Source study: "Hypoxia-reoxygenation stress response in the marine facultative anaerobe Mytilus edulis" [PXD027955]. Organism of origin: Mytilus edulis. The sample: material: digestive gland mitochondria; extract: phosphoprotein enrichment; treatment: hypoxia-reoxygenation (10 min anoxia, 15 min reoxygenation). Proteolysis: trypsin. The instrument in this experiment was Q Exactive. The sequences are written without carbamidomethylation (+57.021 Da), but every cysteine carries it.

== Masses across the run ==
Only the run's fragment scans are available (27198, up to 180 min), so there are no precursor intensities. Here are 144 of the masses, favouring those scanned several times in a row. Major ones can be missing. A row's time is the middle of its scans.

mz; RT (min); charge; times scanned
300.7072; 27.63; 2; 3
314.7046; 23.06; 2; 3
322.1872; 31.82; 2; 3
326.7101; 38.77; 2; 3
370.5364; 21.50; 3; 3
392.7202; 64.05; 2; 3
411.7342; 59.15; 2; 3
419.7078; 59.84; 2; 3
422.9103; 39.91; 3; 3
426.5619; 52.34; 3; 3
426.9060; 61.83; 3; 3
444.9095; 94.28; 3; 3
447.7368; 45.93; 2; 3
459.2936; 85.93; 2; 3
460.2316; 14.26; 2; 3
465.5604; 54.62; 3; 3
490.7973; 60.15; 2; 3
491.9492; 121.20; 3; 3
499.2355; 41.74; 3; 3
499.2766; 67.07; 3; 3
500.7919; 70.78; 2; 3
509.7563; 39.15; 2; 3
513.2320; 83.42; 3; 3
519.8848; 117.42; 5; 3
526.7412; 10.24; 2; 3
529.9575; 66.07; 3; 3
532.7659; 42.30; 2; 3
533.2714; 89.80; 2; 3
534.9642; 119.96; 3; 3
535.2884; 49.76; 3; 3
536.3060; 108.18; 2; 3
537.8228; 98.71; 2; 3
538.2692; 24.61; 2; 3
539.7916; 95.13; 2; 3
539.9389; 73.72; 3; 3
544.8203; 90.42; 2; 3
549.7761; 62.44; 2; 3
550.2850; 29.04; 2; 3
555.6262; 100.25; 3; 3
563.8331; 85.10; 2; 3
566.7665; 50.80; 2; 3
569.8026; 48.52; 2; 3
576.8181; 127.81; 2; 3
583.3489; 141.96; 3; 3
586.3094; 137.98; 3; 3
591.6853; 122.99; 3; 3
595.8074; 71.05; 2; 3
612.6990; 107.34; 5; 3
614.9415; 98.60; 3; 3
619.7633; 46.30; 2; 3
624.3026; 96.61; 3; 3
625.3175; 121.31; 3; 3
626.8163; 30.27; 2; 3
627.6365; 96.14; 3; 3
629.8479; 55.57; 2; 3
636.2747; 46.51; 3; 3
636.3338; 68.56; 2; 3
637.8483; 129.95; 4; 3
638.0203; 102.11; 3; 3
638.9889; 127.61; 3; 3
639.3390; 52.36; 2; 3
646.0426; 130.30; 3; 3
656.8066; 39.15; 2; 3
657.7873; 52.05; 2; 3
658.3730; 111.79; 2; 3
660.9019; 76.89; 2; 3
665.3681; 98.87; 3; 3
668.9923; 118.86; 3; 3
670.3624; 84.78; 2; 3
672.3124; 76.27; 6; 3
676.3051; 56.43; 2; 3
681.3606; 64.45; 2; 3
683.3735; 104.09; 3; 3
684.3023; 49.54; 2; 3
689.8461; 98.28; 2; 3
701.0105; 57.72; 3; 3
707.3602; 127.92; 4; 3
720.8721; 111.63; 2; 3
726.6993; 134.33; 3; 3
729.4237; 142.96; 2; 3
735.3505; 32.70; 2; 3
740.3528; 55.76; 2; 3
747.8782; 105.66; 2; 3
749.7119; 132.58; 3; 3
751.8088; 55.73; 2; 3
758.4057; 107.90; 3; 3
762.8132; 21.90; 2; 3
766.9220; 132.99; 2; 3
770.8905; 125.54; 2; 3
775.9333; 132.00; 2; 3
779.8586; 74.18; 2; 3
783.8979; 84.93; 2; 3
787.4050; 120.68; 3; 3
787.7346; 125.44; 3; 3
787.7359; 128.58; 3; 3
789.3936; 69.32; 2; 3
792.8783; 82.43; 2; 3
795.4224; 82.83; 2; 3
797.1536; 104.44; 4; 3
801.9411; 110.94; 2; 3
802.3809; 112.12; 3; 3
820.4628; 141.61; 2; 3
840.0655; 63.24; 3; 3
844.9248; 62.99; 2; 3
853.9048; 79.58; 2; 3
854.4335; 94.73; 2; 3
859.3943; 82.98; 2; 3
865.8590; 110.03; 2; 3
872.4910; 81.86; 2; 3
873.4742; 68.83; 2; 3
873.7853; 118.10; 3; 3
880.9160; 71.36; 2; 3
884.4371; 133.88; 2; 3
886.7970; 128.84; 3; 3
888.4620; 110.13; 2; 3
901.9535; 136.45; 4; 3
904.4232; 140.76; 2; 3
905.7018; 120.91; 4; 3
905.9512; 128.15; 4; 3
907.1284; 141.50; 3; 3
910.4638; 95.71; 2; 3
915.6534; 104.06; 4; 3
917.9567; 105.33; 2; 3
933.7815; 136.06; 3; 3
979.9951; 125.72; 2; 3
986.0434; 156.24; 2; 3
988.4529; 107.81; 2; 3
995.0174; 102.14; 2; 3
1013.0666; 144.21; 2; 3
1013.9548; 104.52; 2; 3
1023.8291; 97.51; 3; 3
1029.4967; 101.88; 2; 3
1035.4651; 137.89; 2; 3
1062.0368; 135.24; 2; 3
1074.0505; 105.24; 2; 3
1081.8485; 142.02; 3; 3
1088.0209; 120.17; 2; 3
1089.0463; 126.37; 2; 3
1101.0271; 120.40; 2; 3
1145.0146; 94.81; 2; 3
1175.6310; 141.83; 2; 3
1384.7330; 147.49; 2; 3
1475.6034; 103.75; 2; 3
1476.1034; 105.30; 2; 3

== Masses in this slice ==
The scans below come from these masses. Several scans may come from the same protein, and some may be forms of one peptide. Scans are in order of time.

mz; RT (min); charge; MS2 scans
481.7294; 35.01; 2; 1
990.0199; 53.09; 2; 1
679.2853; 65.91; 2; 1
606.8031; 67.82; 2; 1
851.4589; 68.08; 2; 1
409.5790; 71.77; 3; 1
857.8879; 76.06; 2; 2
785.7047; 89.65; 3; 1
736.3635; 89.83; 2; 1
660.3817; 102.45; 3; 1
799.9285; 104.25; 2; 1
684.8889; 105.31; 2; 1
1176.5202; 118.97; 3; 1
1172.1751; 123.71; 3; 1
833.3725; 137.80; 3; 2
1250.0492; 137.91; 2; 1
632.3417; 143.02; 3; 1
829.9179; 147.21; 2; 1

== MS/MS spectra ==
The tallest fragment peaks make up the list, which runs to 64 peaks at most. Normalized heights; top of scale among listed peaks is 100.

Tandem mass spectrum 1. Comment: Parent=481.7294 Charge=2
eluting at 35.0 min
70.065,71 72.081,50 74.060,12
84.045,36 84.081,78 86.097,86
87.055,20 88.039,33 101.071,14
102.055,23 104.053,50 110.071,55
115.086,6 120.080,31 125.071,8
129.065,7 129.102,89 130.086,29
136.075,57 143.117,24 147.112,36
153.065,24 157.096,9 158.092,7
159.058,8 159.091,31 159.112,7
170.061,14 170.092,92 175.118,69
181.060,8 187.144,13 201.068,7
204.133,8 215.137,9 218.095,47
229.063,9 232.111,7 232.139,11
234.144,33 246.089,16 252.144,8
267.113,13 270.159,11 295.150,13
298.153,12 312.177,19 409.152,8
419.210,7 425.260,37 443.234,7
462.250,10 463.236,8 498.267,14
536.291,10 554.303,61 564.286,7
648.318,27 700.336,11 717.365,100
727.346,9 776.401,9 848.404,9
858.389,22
Peak labels:
175.118: y1+ +R
312.177: y2+ +H
425.260: y3+ +L
554.303: y4+ +E
717.365: y5+ +Y
848.404: y6+ +M
246.089: b2+ +NM
409.152: b3+ +Y
158.092: y1-NH3+
295.150: y2-NH3+
536.291: y4-H2O+
700.336: y5-NH3+
229.063: b2-NH3+
87.055: a1+
218.095: a2+
84.045: E-H2O immonium
86.097: L/I immonium
102.055: E immonium
104.053: M immonium
110.071: H immonium
136.075: Y immonium
Rank 1: NMYELHR (prob. 99%)
Source protein: Eukaryotic translation initiation factor 3 subunit F (MEDL_10729, A0A8S3QMD8)

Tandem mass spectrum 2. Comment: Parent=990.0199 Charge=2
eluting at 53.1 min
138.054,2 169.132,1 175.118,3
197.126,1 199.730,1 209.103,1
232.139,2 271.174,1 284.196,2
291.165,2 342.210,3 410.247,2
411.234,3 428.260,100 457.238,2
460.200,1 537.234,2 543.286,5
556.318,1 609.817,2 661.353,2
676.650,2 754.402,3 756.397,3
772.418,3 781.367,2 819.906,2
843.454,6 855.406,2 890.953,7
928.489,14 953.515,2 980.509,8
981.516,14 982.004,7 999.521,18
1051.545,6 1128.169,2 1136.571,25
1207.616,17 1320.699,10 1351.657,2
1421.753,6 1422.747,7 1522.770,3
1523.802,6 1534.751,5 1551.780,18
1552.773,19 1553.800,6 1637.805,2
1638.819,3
Peak labels:
175.118: y1+ +R
232.139: y2+ +G
428.260: y4+ +PV
543.286: y5+ +D
756.397: y7+ +NV
928.489: y9+ +TA
999.521: y10+ +A
1136.571: y11+ +H
1207.616: y12+ +A
1320.699: y13+ +L
1421.753: y14+ +T
1522.770: y15+ +T
1637.805: y16+ +D
271.174: b3+ +KAA
342.210: b4+ +A
457.238: b5+ +D
772.418: b8+ +TTL
843.454: b9+ +A
980.509: b10+ +H
1051.545: b11+ +A
1551.780: b16+
410.247: y4-H2O+
411.234: y4-NH3+
754.402: b8-H2O+
1534.751: b16-NH3+
981.516: parent-NH3++
169.132: int PV-CO
197.126: int PV
209.103: int AH
1422.747: y14+ M+1
1552.773: b16+ M+1
1638.819: y16+ M+1
Rank 1: KAAADTTLAHATANVDPVGR (prob. 99%)
Source protein: Guanine nucleotide-binding protein subunit beta (MEDL_43273, A0A8S3TNI9)

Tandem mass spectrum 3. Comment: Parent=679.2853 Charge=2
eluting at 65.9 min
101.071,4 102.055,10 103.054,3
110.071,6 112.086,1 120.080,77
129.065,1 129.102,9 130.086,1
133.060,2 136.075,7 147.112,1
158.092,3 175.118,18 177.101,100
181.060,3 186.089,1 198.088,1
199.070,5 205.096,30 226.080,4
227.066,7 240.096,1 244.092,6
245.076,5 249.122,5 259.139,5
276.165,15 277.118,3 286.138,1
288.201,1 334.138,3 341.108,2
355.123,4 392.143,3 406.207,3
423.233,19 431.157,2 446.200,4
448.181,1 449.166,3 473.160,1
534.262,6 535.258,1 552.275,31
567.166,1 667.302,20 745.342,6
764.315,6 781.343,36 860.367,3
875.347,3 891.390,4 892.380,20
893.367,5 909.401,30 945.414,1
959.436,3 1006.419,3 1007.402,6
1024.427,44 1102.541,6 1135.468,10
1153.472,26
Peak labels:
175.118: y1+ +R
276.165: y2+ +T
423.233: y3+ +F
552.275: y4+ +E
667.302: y5+ +D
781.343: y6+ +N
909.401: y7+ +Q
1024.427: y8+ +D
1153.472: y9+ +E
205.096: b2+ +GF
334.138: b3+ +E
449.166: b4+ +D
158.092: y1-NH3+
259.139: y2-NH3+
406.207: y3-NH3+
534.262: y4-H2O+
764.315: y6-NH3+
891.390: y7-H2O+
892.380: y7-NH3+
446.200: y7-H2O++
1006.419: y8-H2O+
1007.402: y8-NH3+
1135.468: y9-H2O+
431.157: b4-H2O+
177.101: a2+
227.066: int ED-H2O
244.092: int DQ
245.076: int ED
249.122: int FT
277.118: int FE
392.143: int FED
473.160: int DQND
101.071: Q immonium
102.055: E immonium
112.086: R-NH3 immonium
120.080: F immonium
Rank 1: GFEDQNDEFTR (prob. 99%)
Source protein: Uncharacterized protein (MEDL_54543, A0A8S3U979)

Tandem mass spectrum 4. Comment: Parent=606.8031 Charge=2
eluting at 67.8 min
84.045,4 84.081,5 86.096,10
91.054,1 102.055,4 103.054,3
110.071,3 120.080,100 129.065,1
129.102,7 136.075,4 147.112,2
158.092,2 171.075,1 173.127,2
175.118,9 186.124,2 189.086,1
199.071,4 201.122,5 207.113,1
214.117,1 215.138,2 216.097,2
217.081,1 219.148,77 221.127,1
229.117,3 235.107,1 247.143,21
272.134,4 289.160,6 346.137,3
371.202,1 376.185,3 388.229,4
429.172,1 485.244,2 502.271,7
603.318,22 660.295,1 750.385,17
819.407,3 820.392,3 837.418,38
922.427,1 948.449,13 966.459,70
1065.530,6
Peak labels:
175.118: y1+ +R
289.160: y2+ +N
388.229: y3+ +V
502.271: y4+ +N
603.318: y5+ +T
750.385: y6+ +F
837.418: y7+ +S
966.459: y8+ +E
1065.530: y9+ +V
247.143: b2+ +FV
376.185: b3+ +E
158.092: y1-NH3+
272.134: y2-NH3+
371.202: y3-NH3+
485.244: y4-NH3+
819.407: y7-H2O+
820.392: y7-NH3+
948.449: y8-H2O+
219.148: a2+
186.124: int NV-CO
189.086: int ES-CO
199.071: int ES-H2O
201.122: int VE-CO
207.113: int SF-CO
214.117: int NV
216.097: int TN
217.081: int ES
229.117: int VE
235.107: int SF
84.045: E-H2O immonium
102.055: E immonium
120.080: F immonium
Rank 1: FVESFTNVNR (prob. 99%)
Source protein: Elongation factor 1-gamma (MEDL_43328, A0A8S3TL22)

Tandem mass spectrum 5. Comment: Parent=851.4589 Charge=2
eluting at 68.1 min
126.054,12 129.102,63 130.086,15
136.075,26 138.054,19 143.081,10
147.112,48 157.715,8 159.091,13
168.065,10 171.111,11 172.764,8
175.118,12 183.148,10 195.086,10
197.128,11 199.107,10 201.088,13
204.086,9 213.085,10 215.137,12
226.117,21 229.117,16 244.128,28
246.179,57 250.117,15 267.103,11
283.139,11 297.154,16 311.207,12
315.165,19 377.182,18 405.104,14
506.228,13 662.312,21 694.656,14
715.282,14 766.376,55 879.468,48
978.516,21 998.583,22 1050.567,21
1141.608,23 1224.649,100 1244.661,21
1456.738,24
Peak labels:
147.112: y1+ +K
246.179: y2+ +V
1050.567: y9+
1244.661: y11+ +GH
143.081: b2+ +AA
244.128: b3+ +T
766.376: b8+
879.468: b9+ +I
1141.608: b11+ +VY
1456.738: b14+ +TVD
129.102: y1-H2O+
130.086: y1-NH3+
226.117: b3-H2O+
1224.649: b12-H2O+
195.086: int GH
197.128: int TI-H2O
215.137: int TI
136.075: Y immonium
Rank 1: AATITGHNIVYTVDVK (prob. 99%)
Source protein: ABCG2 (MEDL_34589, A0A8S3SMD3)

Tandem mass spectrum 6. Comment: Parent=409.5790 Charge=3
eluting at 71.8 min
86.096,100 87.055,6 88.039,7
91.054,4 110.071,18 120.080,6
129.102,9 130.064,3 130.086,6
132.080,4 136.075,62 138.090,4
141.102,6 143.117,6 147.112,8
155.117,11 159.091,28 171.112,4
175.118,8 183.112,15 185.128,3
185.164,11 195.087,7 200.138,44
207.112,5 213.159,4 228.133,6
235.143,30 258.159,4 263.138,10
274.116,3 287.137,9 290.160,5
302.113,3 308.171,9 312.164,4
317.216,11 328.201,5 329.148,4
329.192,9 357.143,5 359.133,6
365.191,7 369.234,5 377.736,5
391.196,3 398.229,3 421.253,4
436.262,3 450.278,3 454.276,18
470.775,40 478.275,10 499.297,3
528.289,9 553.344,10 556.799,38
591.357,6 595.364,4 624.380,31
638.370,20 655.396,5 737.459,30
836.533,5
Peak labels:
175.118: y1+ +R
213.159: b2+ +VL
624.380: b7+
737.459: b8+ +L
185.164: a2+
86.096: L/I immonium
120.080: F immonium
Rank 1: VLAGSPVLAFPR (prob. 40%)
Source protein: Peptidase A2 domain-containing protein (MEDL_24607, A0A8S3RPR2), if the peptide is right

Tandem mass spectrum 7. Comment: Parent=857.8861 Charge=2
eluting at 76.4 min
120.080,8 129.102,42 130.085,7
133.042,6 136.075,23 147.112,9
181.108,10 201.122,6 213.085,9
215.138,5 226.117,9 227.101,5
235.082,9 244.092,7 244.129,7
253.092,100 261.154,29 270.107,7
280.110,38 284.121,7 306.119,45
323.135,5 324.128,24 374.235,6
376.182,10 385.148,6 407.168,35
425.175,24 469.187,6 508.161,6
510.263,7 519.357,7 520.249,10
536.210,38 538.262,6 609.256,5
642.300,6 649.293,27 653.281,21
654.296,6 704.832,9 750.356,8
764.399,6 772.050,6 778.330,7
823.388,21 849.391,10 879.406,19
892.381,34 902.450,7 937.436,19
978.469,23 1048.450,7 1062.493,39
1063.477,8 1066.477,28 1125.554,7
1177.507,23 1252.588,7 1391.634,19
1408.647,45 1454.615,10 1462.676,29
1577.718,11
Peak labels:
147.112: y1+ +K
261.154: y2+ +N
376.182: y3+ +D
536.210: y4+ +C
649.293: y5+ +L
778.330: y6+ +E
892.381: y7+ +N
1062.493: y9+ +GL
1177.507: y10+ +D
1391.634: y12+ +TI
1462.676: y13+ +A
1577.718: y14+ +D
253.092: b2+ +HD
324.128: b3+ +A
425.175: b4+ +T
538.262: b5+ +I
653.281: b6+ +D
823.388: b8+ +GL
937.436: b9+ +N
1066.477: b10+ +E
1454.615: b13+ +LCD
129.102: y1-H2O+
130.085: y1-NH3+
244.129: y2-NH3+
235.082: b2-H2O+
306.119: b3-H2O+
407.168: b4-H2O+
520.249: b5-H2O+
1048.450: b10-H2O+
510.263: a5+
215.138: int TI
244.092: int NE
133.042: C(cam) immonium
Rank 1: HDATIDGLNELCDNK (prob. 99%)
Source protein: Uncharacterized protein (MEDL_54543, A0A8S3U979)

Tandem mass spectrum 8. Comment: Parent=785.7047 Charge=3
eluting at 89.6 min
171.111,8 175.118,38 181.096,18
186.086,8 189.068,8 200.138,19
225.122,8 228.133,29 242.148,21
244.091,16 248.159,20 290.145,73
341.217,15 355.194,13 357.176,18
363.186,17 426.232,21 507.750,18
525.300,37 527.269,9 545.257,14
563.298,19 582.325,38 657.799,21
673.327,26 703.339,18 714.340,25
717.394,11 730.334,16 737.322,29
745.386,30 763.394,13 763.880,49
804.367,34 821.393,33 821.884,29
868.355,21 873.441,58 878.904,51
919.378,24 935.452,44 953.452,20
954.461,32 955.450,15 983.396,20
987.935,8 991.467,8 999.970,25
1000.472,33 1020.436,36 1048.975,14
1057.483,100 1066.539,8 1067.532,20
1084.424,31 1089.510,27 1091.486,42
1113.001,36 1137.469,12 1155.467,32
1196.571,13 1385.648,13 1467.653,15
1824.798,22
Peak labels:
175.118: y1+ +R
290.145: y2+ +D
730.334: y6+
507.750: y8++ +RQ
657.799: y11++ +GQD
763.880: y13++ +VI
821.393: y14++ +D
878.904: y15++ +D
935.452: y16++ +I
999.970: y17++ +E
1057.483: y18++ +D
242.148: b2+ +IQ
357.176: b3+ +D
1048.975: y18-NH3++
1113.001: y19-NH3++
225.122: b2-NH3+
1000.472: y17++ M+1
Rank 1: IQDEIDDVIGQDRQPEVDDR (prob. 99%)
Source protein: CYP17A (MEDL_50300, A0A8S3TW66)

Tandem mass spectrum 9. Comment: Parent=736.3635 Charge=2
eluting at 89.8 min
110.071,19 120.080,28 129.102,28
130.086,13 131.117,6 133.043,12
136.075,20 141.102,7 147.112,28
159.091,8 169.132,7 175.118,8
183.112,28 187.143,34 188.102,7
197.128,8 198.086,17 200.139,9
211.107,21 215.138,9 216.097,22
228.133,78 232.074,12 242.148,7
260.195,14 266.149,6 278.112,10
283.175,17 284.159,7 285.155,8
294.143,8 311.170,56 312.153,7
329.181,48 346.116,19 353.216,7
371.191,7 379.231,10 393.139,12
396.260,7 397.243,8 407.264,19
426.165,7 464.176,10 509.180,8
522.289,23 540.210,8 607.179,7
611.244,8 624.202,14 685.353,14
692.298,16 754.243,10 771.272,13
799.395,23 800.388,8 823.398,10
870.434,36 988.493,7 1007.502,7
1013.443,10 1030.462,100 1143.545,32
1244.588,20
Peak labels:
147.112: y1+ +K
260.195: y2+ +I
407.264: y3+ +F
522.289: y4+ +D
685.353: y5+ +Y
799.395: y6+ +N
870.434: y7+ +A
1030.462: y8+ +C
1143.545: y9+ +I
1244.588: y10+ +T
228.133: b2+ +LN
329.181: b3+ +T
129.102: y1-H2O+
130.086: y1-NH3+
1013.443: y8-NH3+
211.107: b2-NH3+
311.170: b3-H2O+
312.153: b3-NH3+
200.139: a2+
187.143: int TI-CO
188.102: int NT-CO
197.128: int TI-H2O
198.086: int NT-H2O
215.138: int TI
216.097: int NT
232.074: int CA
278.112: int NY
346.116: int CAN
393.139: int NYD
426.165: int YDF
464.176: int ANYD
509.180: int CANY
540.210: int NYDF
120.080: F immonium
133.043: C(cam) immonium
136.075: Y immonium
Rank 1: LNTICANYDFIK (prob. 99%)
Source protein: Uncharacterized protein (MEDL_54543, A0A8S3U979)

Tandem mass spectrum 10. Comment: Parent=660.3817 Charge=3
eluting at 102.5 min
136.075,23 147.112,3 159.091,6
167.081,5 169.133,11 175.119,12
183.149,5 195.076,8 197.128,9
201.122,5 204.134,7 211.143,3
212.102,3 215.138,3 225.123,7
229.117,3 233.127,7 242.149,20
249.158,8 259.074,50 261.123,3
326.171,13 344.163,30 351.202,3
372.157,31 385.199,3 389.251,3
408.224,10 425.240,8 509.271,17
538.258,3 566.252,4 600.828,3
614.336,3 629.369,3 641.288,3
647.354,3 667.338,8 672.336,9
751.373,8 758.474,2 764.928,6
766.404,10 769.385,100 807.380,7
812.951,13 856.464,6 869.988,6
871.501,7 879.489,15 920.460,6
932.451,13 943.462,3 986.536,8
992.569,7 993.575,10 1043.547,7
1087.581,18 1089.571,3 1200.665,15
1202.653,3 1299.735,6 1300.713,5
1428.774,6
Peak labels:
175.119: y1+ +R
629.369: y5+
871.501: y7+ +NK
986.536: y8+ +D
1087.581: y9+ +T
1200.665: y10+ +L
600.828: y10++
1299.735: y11+ +V
1428.774: y12+ +E
812.951: y14++ +PV
242.149: b2+ +LQ
225.123: b2-NH3+
Rank 1: LQLPVEVLTDNKNVQLR (prob. 99%)
Source protein: Translation initiation factor eIF2B subunit epsilon (MEDL_52497, A0A8S3UD91)

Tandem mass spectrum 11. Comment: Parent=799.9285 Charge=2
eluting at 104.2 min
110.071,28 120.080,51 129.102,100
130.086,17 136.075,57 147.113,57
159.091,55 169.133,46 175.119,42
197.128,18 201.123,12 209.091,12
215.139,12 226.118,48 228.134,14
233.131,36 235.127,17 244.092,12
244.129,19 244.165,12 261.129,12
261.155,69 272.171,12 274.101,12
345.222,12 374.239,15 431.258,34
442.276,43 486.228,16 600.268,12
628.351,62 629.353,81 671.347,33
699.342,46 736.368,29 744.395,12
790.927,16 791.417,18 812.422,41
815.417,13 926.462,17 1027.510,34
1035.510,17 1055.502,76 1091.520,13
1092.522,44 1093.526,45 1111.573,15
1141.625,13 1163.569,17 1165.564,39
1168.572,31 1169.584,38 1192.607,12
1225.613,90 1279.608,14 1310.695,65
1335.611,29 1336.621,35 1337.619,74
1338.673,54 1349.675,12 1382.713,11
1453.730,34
Peak labels:
147.113: y1+ +K
261.155: y2+ +N
374.239: y3+ +L
431.258: y4+ +G
486.228: b4+
600.268: b5+ +N
699.342: b6+ +V
812.422: b7+ +I
926.462: b8+ +N
1055.502: b9+ +E
1168.572: b10+ +L
1225.613: b11+ +G
1338.673: b12+ +L
129.102: y1-H2O+
130.086: y1-NH3+
244.129: y2-NH3+
1310.695: y12-NH3+
671.347: a6+
1027.510: a9+
790.927: parent-H2O++
791.417: parent-NH3++
1169.584: b10+ M+1
Rank 1: DRVDNVINELGLNK (prob. 99%)
Source protein: ABCG2 (MEDL_34589, A0A8S3SMD3)

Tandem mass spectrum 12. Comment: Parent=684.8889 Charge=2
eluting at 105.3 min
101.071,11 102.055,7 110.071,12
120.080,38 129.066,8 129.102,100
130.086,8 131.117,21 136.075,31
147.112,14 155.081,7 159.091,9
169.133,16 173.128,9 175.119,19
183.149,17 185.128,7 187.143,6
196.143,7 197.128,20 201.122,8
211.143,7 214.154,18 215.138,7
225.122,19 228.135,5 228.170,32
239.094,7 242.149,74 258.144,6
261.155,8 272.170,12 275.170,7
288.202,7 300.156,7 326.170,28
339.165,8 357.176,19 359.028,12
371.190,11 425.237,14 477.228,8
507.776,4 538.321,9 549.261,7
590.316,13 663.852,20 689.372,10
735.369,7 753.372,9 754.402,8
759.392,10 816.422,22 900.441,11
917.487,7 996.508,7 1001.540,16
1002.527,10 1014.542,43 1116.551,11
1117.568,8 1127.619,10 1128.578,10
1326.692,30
Against scan 10, the neutral mass is about 610.36 Da lighter. Recurring here: that scan's b2+. Shifted by that mass, divided by the ion's charge: that scan's y9+ to 477.228 (y4+ here), y10+ to 590.316 (y5+ here), y14++ to 507.776 (y9++ here).
Peak labels:
147.112: y1+ +K
261.155: y2+ +N
477.228: y4+ +TD
590.316: y5+ +L
917.487: y8+ +VEV
1014.542: y9+ +P
507.776: y9++
1127.619: y10+ +L
242.149: b2+ +LQ
129.102: y1-H2O+
130.086: y1-NH3+
225.122: b2-NH3+
214.154: a2+
326.170: int PVE
425.237: int PVEV
538.321: int PVEVL
101.071: Q immonium
102.055: E immonium
Rank 1: LQLPVEVLTDNK (prob. 99%)
Source protein: Translation initiation factor eIF2B subunit epsilon (MEDL_52497, A0A8S3UD91)

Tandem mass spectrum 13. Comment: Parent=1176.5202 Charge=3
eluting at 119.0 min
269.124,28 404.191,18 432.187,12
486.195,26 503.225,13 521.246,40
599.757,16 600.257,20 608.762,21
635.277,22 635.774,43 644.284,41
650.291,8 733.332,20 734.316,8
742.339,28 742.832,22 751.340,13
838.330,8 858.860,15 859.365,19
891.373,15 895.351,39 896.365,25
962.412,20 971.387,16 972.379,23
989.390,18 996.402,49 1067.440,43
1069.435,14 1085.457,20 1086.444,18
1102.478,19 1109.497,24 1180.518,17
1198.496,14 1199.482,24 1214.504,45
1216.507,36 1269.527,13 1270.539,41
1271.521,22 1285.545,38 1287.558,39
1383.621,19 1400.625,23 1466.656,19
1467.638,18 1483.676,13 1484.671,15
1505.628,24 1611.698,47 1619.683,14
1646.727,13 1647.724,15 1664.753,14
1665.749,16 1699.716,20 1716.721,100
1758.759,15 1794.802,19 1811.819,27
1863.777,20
Peak labels:
521.246: y4+
838.330: y7+ +SDD
895.351: y8+ +G
996.402: y9+ +T
1067.440: y10+ +A
1214.504: y11+ +F
1285.545: y12+ +A
1505.628: y14+ +GY
1619.683: y15+ +N
1716.721: y16+ +P
858.860: y16++
1863.777: y17+ +F
989.390: b9+
1102.478: b10+ +I
1216.507: b11+ +N
608.762: b11++
1287.558: b12+ +A
644.284: b12++
1400.625: b13+ +I
751.340: b14++ +T
1664.753: b15+ +Y
1811.819: b16+ +F
1699.716: y16-NH3+
503.225: b5-H2O+
971.387: b9-H2O+
972.379: b9-NH3+
486.195: b9-H2O++
1085.457: b10-NH3+
1198.496: b11-H2O+
1199.482: b11-NH3+
599.757: b11-H2O++
600.257: b11-NH3++
1269.527: b12-H2O+
1270.539: b12-NH3+
635.277: b12-H2O++
635.774: b12-NH3++
1383.621: b13-NH3+
1483.676: b14-H2O+
1484.671: b14-NH3+
742.339: b14-H2O++
742.832: b14-NH3++
1646.727: b15-H2O+
1647.724: b15-NH3+
1794.802: b16-NH3+
269.124: int PNG
432.187: int PNGY
650.291: int PNGYAF
859.365: y16++ M+1
1665.749: b15+ M+1
Rank 1: QTFSGHESDINAITYFPNGYAFATGSDDATCR[Methyl] (prob. 40%) or QTFSGHESDINAITYFPNGYAFATGSD[Methyl]DATCR (prob. 25%) or QTFSGHESDINAITYFPNGYAFATGSDD[Methyl]ATCR (prob. 25%)
The fragments leave the site open.
Source protein: Guanine nucleotide-binding protein subunit beta (MEDL_43273, A0A8S3TNI9)

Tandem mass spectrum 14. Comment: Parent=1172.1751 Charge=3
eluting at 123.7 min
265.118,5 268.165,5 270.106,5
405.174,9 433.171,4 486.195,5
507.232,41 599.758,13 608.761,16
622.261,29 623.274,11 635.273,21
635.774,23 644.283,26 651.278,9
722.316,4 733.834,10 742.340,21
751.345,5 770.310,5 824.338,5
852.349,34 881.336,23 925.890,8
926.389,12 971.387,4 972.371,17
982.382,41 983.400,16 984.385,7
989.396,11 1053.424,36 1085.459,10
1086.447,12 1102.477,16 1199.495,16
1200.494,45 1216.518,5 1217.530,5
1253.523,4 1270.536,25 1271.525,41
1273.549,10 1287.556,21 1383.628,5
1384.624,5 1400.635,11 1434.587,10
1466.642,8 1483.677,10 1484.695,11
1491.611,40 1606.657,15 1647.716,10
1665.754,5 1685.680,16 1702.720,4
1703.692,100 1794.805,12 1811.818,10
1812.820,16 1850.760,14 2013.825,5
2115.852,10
Peak labels:
507.232: y4+
622.261: y5+ +D
881.336: y8+ +GSD
982.382: y9+ +T
1053.424: y10+ +A
1200.494: y11+ +F
1271.525: y12+ +A
1434.587: y13+ +Y
1491.611: y14+ +G
1606.657: y15+ +N[Deamidated]
1703.692: y16+ +P
852.349: y16++
1850.760: y17+ +F
925.890: y17++
2013.825: y18+ +Y
989.396: b9+
1102.477: b10+ +I
1216.518: b11+ +N
608.761: b11++
1287.556: b12+ +A
644.283: b12++
1400.635: b13+ +I
751.345: b14++ +T
1811.818: b16+ +YF
1253.523: y12-H2O+
1685.680: y16-H2O+
770.310: b7-NH3+
971.387: b9-H2O+
972.371: b9-NH3+
486.195: b9-H2O++
1085.459: b10-NH3+
1199.495: b11-NH3+
599.758: b11-H2O++
1270.536: b12-NH3+
635.273: b12-H2O++
635.774: b12-NH3++
1383.628: b13-NH3+
1483.677: b14-H2O+
742.340: b14-H2O++
1647.716: b15-NH3+
1794.805: b16-NH3+
265.118: int TY
270.106: int PN[Deamidated]G
433.171: int PN[Deamidated]GY
651.278: int PN[Deamidated]GYAF
926.389: y17++ M+1
1217.530: b11+ M+1
1384.624: b13-NH3+ M+1
1812.820: b16+ M+1
Rank 1: QTFSGHESDINAITYFPN[Deamidated]GYAFATGSDDATCR (prob. 98%)
Source protein: Guanine nucleotide-binding protein subunit beta (MEDL_43273, A0A8S3TNI9)

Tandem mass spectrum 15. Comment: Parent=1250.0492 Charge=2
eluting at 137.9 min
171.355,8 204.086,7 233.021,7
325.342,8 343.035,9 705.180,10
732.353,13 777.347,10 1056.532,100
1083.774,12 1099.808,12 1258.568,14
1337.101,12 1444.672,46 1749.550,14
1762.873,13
Peak labels:
732.353: y5+
1056.532: y8+ +PQV
1444.672: y11+ +WSD
Rank 1: GDFECQGFIWSDPQVSHWFR isolated at M+1 (prob. 55%)
Source protein: Uncharacterized protein (MEDL_42204, A0A8S3T628), if the peptide is right

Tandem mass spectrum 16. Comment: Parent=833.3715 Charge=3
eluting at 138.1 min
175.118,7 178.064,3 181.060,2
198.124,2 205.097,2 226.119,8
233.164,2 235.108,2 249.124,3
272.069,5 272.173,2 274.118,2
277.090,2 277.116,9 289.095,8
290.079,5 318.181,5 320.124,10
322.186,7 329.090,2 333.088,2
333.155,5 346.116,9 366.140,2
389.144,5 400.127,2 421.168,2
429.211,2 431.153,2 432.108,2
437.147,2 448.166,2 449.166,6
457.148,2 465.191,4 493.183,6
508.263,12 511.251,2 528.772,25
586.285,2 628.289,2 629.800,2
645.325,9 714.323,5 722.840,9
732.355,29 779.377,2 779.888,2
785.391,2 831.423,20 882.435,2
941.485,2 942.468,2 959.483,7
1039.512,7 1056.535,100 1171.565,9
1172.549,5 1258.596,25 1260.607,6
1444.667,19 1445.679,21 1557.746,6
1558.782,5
Peak labels:
175.118: y1+ +R
322.186: y2+ +F
508.263: y3+ +W
645.325: y4+ +H
732.355: y5+ +S
831.423: y6+ +V
959.483: y7+ +Q
1056.535: y8+ +P
528.772: y8++
1171.565: y9+ +D
586.285: y9++
1258.596: y10+ +S
629.800: y10++
1444.667: y11+ +W
722.840: y11++
1557.746: y12+ +I
779.377: y12++
320.124: b3+ +GDF
449.166: b4+ +E
1039.512: y8-NH3+
714.323: y11-NH3++
431.153: b4-H2O+
421.168: a4+
198.124: int PQ-CO
205.097: int GF
226.119: int PQ
249.124: int FE-CO
272.069: int EC-H2O
274.118: int WS
277.116: int FE
289.095: int CQ
290.079: int EC
318.181: int GFI
333.155: int QGF
346.116: int CQG
389.144: int WSD
437.147: int FEC
493.183: int CQGF
1445.679: y11+ M+1
Rank 1: GDFECQGFIWSDPQVSHWFR (prob. 99%)
Source protein: Uncharacterized protein (MEDL_42204, A0A8S3T628)

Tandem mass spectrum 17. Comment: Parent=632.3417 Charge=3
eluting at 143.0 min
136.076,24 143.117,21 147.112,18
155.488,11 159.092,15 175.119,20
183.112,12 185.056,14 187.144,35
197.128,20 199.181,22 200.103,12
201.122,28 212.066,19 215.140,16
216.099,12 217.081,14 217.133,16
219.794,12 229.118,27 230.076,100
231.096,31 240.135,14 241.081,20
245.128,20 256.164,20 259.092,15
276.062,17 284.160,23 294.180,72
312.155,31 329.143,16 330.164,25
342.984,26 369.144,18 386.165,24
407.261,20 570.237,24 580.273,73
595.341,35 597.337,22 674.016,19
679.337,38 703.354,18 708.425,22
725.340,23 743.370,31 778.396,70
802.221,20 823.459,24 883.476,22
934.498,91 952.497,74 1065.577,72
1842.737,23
Peak labels:
147.112: y1+ +K
294.180: y2+ +F
407.261: y3+ +L
595.341: y5+ +ST
708.425: y6+ +I
823.459: y7+ +D
952.497: y8+ +E
1065.577: y9+ +L
597.337: y10++ +K
259.092: b2+ +EE
934.498: y8-H2O+
241.081: b2-H2O+
570.237: b5-H2O+
231.096: a2+
312.155: int LDT-H2O
330.164: int LDT
Rank 1: EELDTLKLEDISTLFK isolated at M+1 (prob. 99%)
Source protein: Uncharacterized protein (MEDL_42204, A0A8S3T628)

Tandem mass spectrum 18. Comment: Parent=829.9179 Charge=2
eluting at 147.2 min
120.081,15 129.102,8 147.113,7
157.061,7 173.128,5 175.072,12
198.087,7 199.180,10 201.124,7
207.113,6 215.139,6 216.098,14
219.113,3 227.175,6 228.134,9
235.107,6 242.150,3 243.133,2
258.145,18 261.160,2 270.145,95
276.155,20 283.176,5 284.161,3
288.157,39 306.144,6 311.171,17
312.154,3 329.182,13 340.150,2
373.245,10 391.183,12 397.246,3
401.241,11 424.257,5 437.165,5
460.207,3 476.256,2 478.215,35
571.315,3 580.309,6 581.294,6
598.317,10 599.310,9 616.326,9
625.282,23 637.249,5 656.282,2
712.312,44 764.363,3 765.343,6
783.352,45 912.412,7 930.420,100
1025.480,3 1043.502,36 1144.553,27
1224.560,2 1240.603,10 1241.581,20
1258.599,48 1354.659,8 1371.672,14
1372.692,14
Peak labels:
147.113: y1+ +K
276.155: y2+ +E
391.183: y3+ +D
478.215: y4+ +S
625.282: y5+ +F
712.312: y6+ +S
783.352: y7+ +A
930.420: y8+ +F
1043.502: y9+ +I
1144.553: y10+ +T
1258.599: y11+ +N
1371.672: y12+ +L
175.072: b2+ +SS
288.157: b3+ +L
401.241: b4+ +L
616.326: b6+ +NT
129.102: y1-H2O+
258.145: y2-H2O+
460.207: y4-H2O+
765.343: y7-H2O+
912.412: y8-H2O+
1241.581: y11-NH3+
1354.659: y12-NH3+
157.061: b2-H2O+
270.145: b3-H2O+
598.317: b6-H2O+
599.310: b6-NH3+
373.245: a4+
173.128: int SL-CO
198.087: int NT-H2O
199.180: int LL-CO
201.124: int SL
207.113: int SF-CO
215.139: int TI
216.098: int NT
219.113: int FA
227.175: int LL
228.134: int LN
235.107: int SF
261.160: int IF
306.144: int FAS
311.171: int LNT-H2O
329.182: int LNT
437.165: int SFSD
120.081: F immonium
Rank 1: SSLLNTIFASFSDEK (prob. 99%)
Source protein: Uncharacterized protein (MEDL_54543, A0A8S3U979)

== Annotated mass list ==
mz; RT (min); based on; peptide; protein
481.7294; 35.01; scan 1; NMYELHR; Eukaryotic translation initiation factor 3 subunit F (A0A8S3QMD8)
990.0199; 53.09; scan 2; KAAADTTLAHATANVDPVGR; Guanine nucleotide-binding protein subunit beta (A0A8S3TNI9)
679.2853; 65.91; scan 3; GFEDQNDEFTR; Uncharacterized protein (A0A8S3U979)
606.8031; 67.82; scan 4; FVESFTNVNR; Elongation factor 1-gamma (A0A8S3TL22)
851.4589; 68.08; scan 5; AATITGHNIVYTVDVK; ABCG2 (A0A8S3SMD3)
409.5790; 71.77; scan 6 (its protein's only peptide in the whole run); VLAGSPVLAFPR (only a guess); Peptidase A2 domain-containing protein (A0A8S3RPR2), if the peptide is right (rests on one peptide)
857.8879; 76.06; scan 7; HDATIDGLNELCDNK; Uncharacterized protein (A0A8S3U979)
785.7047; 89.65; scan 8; IQDEIDDVIGQDRQPEVDDR; CYP17A (A0A8S3TW66)
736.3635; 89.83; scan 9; LNTICANYDFIK; Uncharacterized protein (A0A8S3U979)
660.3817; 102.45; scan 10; LQLPVEVLTDNKNVQLR; Translation initiation factor eIF2B subunit epsilon (A0A8S3UD91)
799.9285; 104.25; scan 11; DRVDNVINELGLNK; ABCG2 (A0A8S3SMD3)
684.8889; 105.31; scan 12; LQLPVEVLTDNK; Translation initiation factor eIF2B subunit epsilon (A0A8S3UD91)
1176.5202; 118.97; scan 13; QTFSGHESDINAITYFPNGYAFATGSDDATCR[Methyl] (site uncertain); Guanine nucleotide-binding protein subunit beta (A0A8S3TNI9)
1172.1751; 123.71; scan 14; QTFSGHESDINAITYFPN[Deamidated]GYAFATGSDDATCR; Guanine nucleotide-binding protein subunit beta (A0A8S3TNI9)
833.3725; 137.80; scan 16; GDFECQGFIWSDPQVSHWFR; Uncharacterized protein (A0A8S3T628)
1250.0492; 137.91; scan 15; GDFECQGFIWSDPQVSHWFR isolated at M+1 (uncertain); Uncharacterized protein (A0A8S3T628), if the peptide is right
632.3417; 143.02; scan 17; EELDTLKLEDISTLFK isolated at M+1; Uncharacterized protein (A0A8S3T628)
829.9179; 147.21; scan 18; SSLLNTIFASFSDEK; Uncharacterized protein (A0A8S3U979)

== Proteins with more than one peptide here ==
- Scans 2, 13 and 14: 2 peptides of Guanine nucleotide-binding protein subunit beta (MEDL_43273, A0A8S3TNI9). These scans cover residues 36-55 and 233-264 of its 353 residues.
- Scans 3, 7, 9 and 18: 4 peptides of Uncharacterized protein (MEDL_54543, A0A8S3U979). These scans cover residues 150-164, 217-227, 463-474 and 477-491 of its 526 residues.
- Scans 5 and 11: 2 peptides of ABCG2 (MEDL_34589, A0A8S3SMD3). These scans cover residues 33-48 and 157-170 of its 643 residues.
- Scans 10 and 12: 2 peptides of Translation initiation factor eIF2B subunit epsilon (MEDL_52497, A0A8S3UD91). These scans cover residues 198-214 of its 682 residues.
- Scans 16 and 17: 2 peptides of Uncharacterized protein (MEDL_42204, A0A8S3T628). These scans cover residues 73-88 and 138-157 of its 260 residues. Scan 15 may belong here too.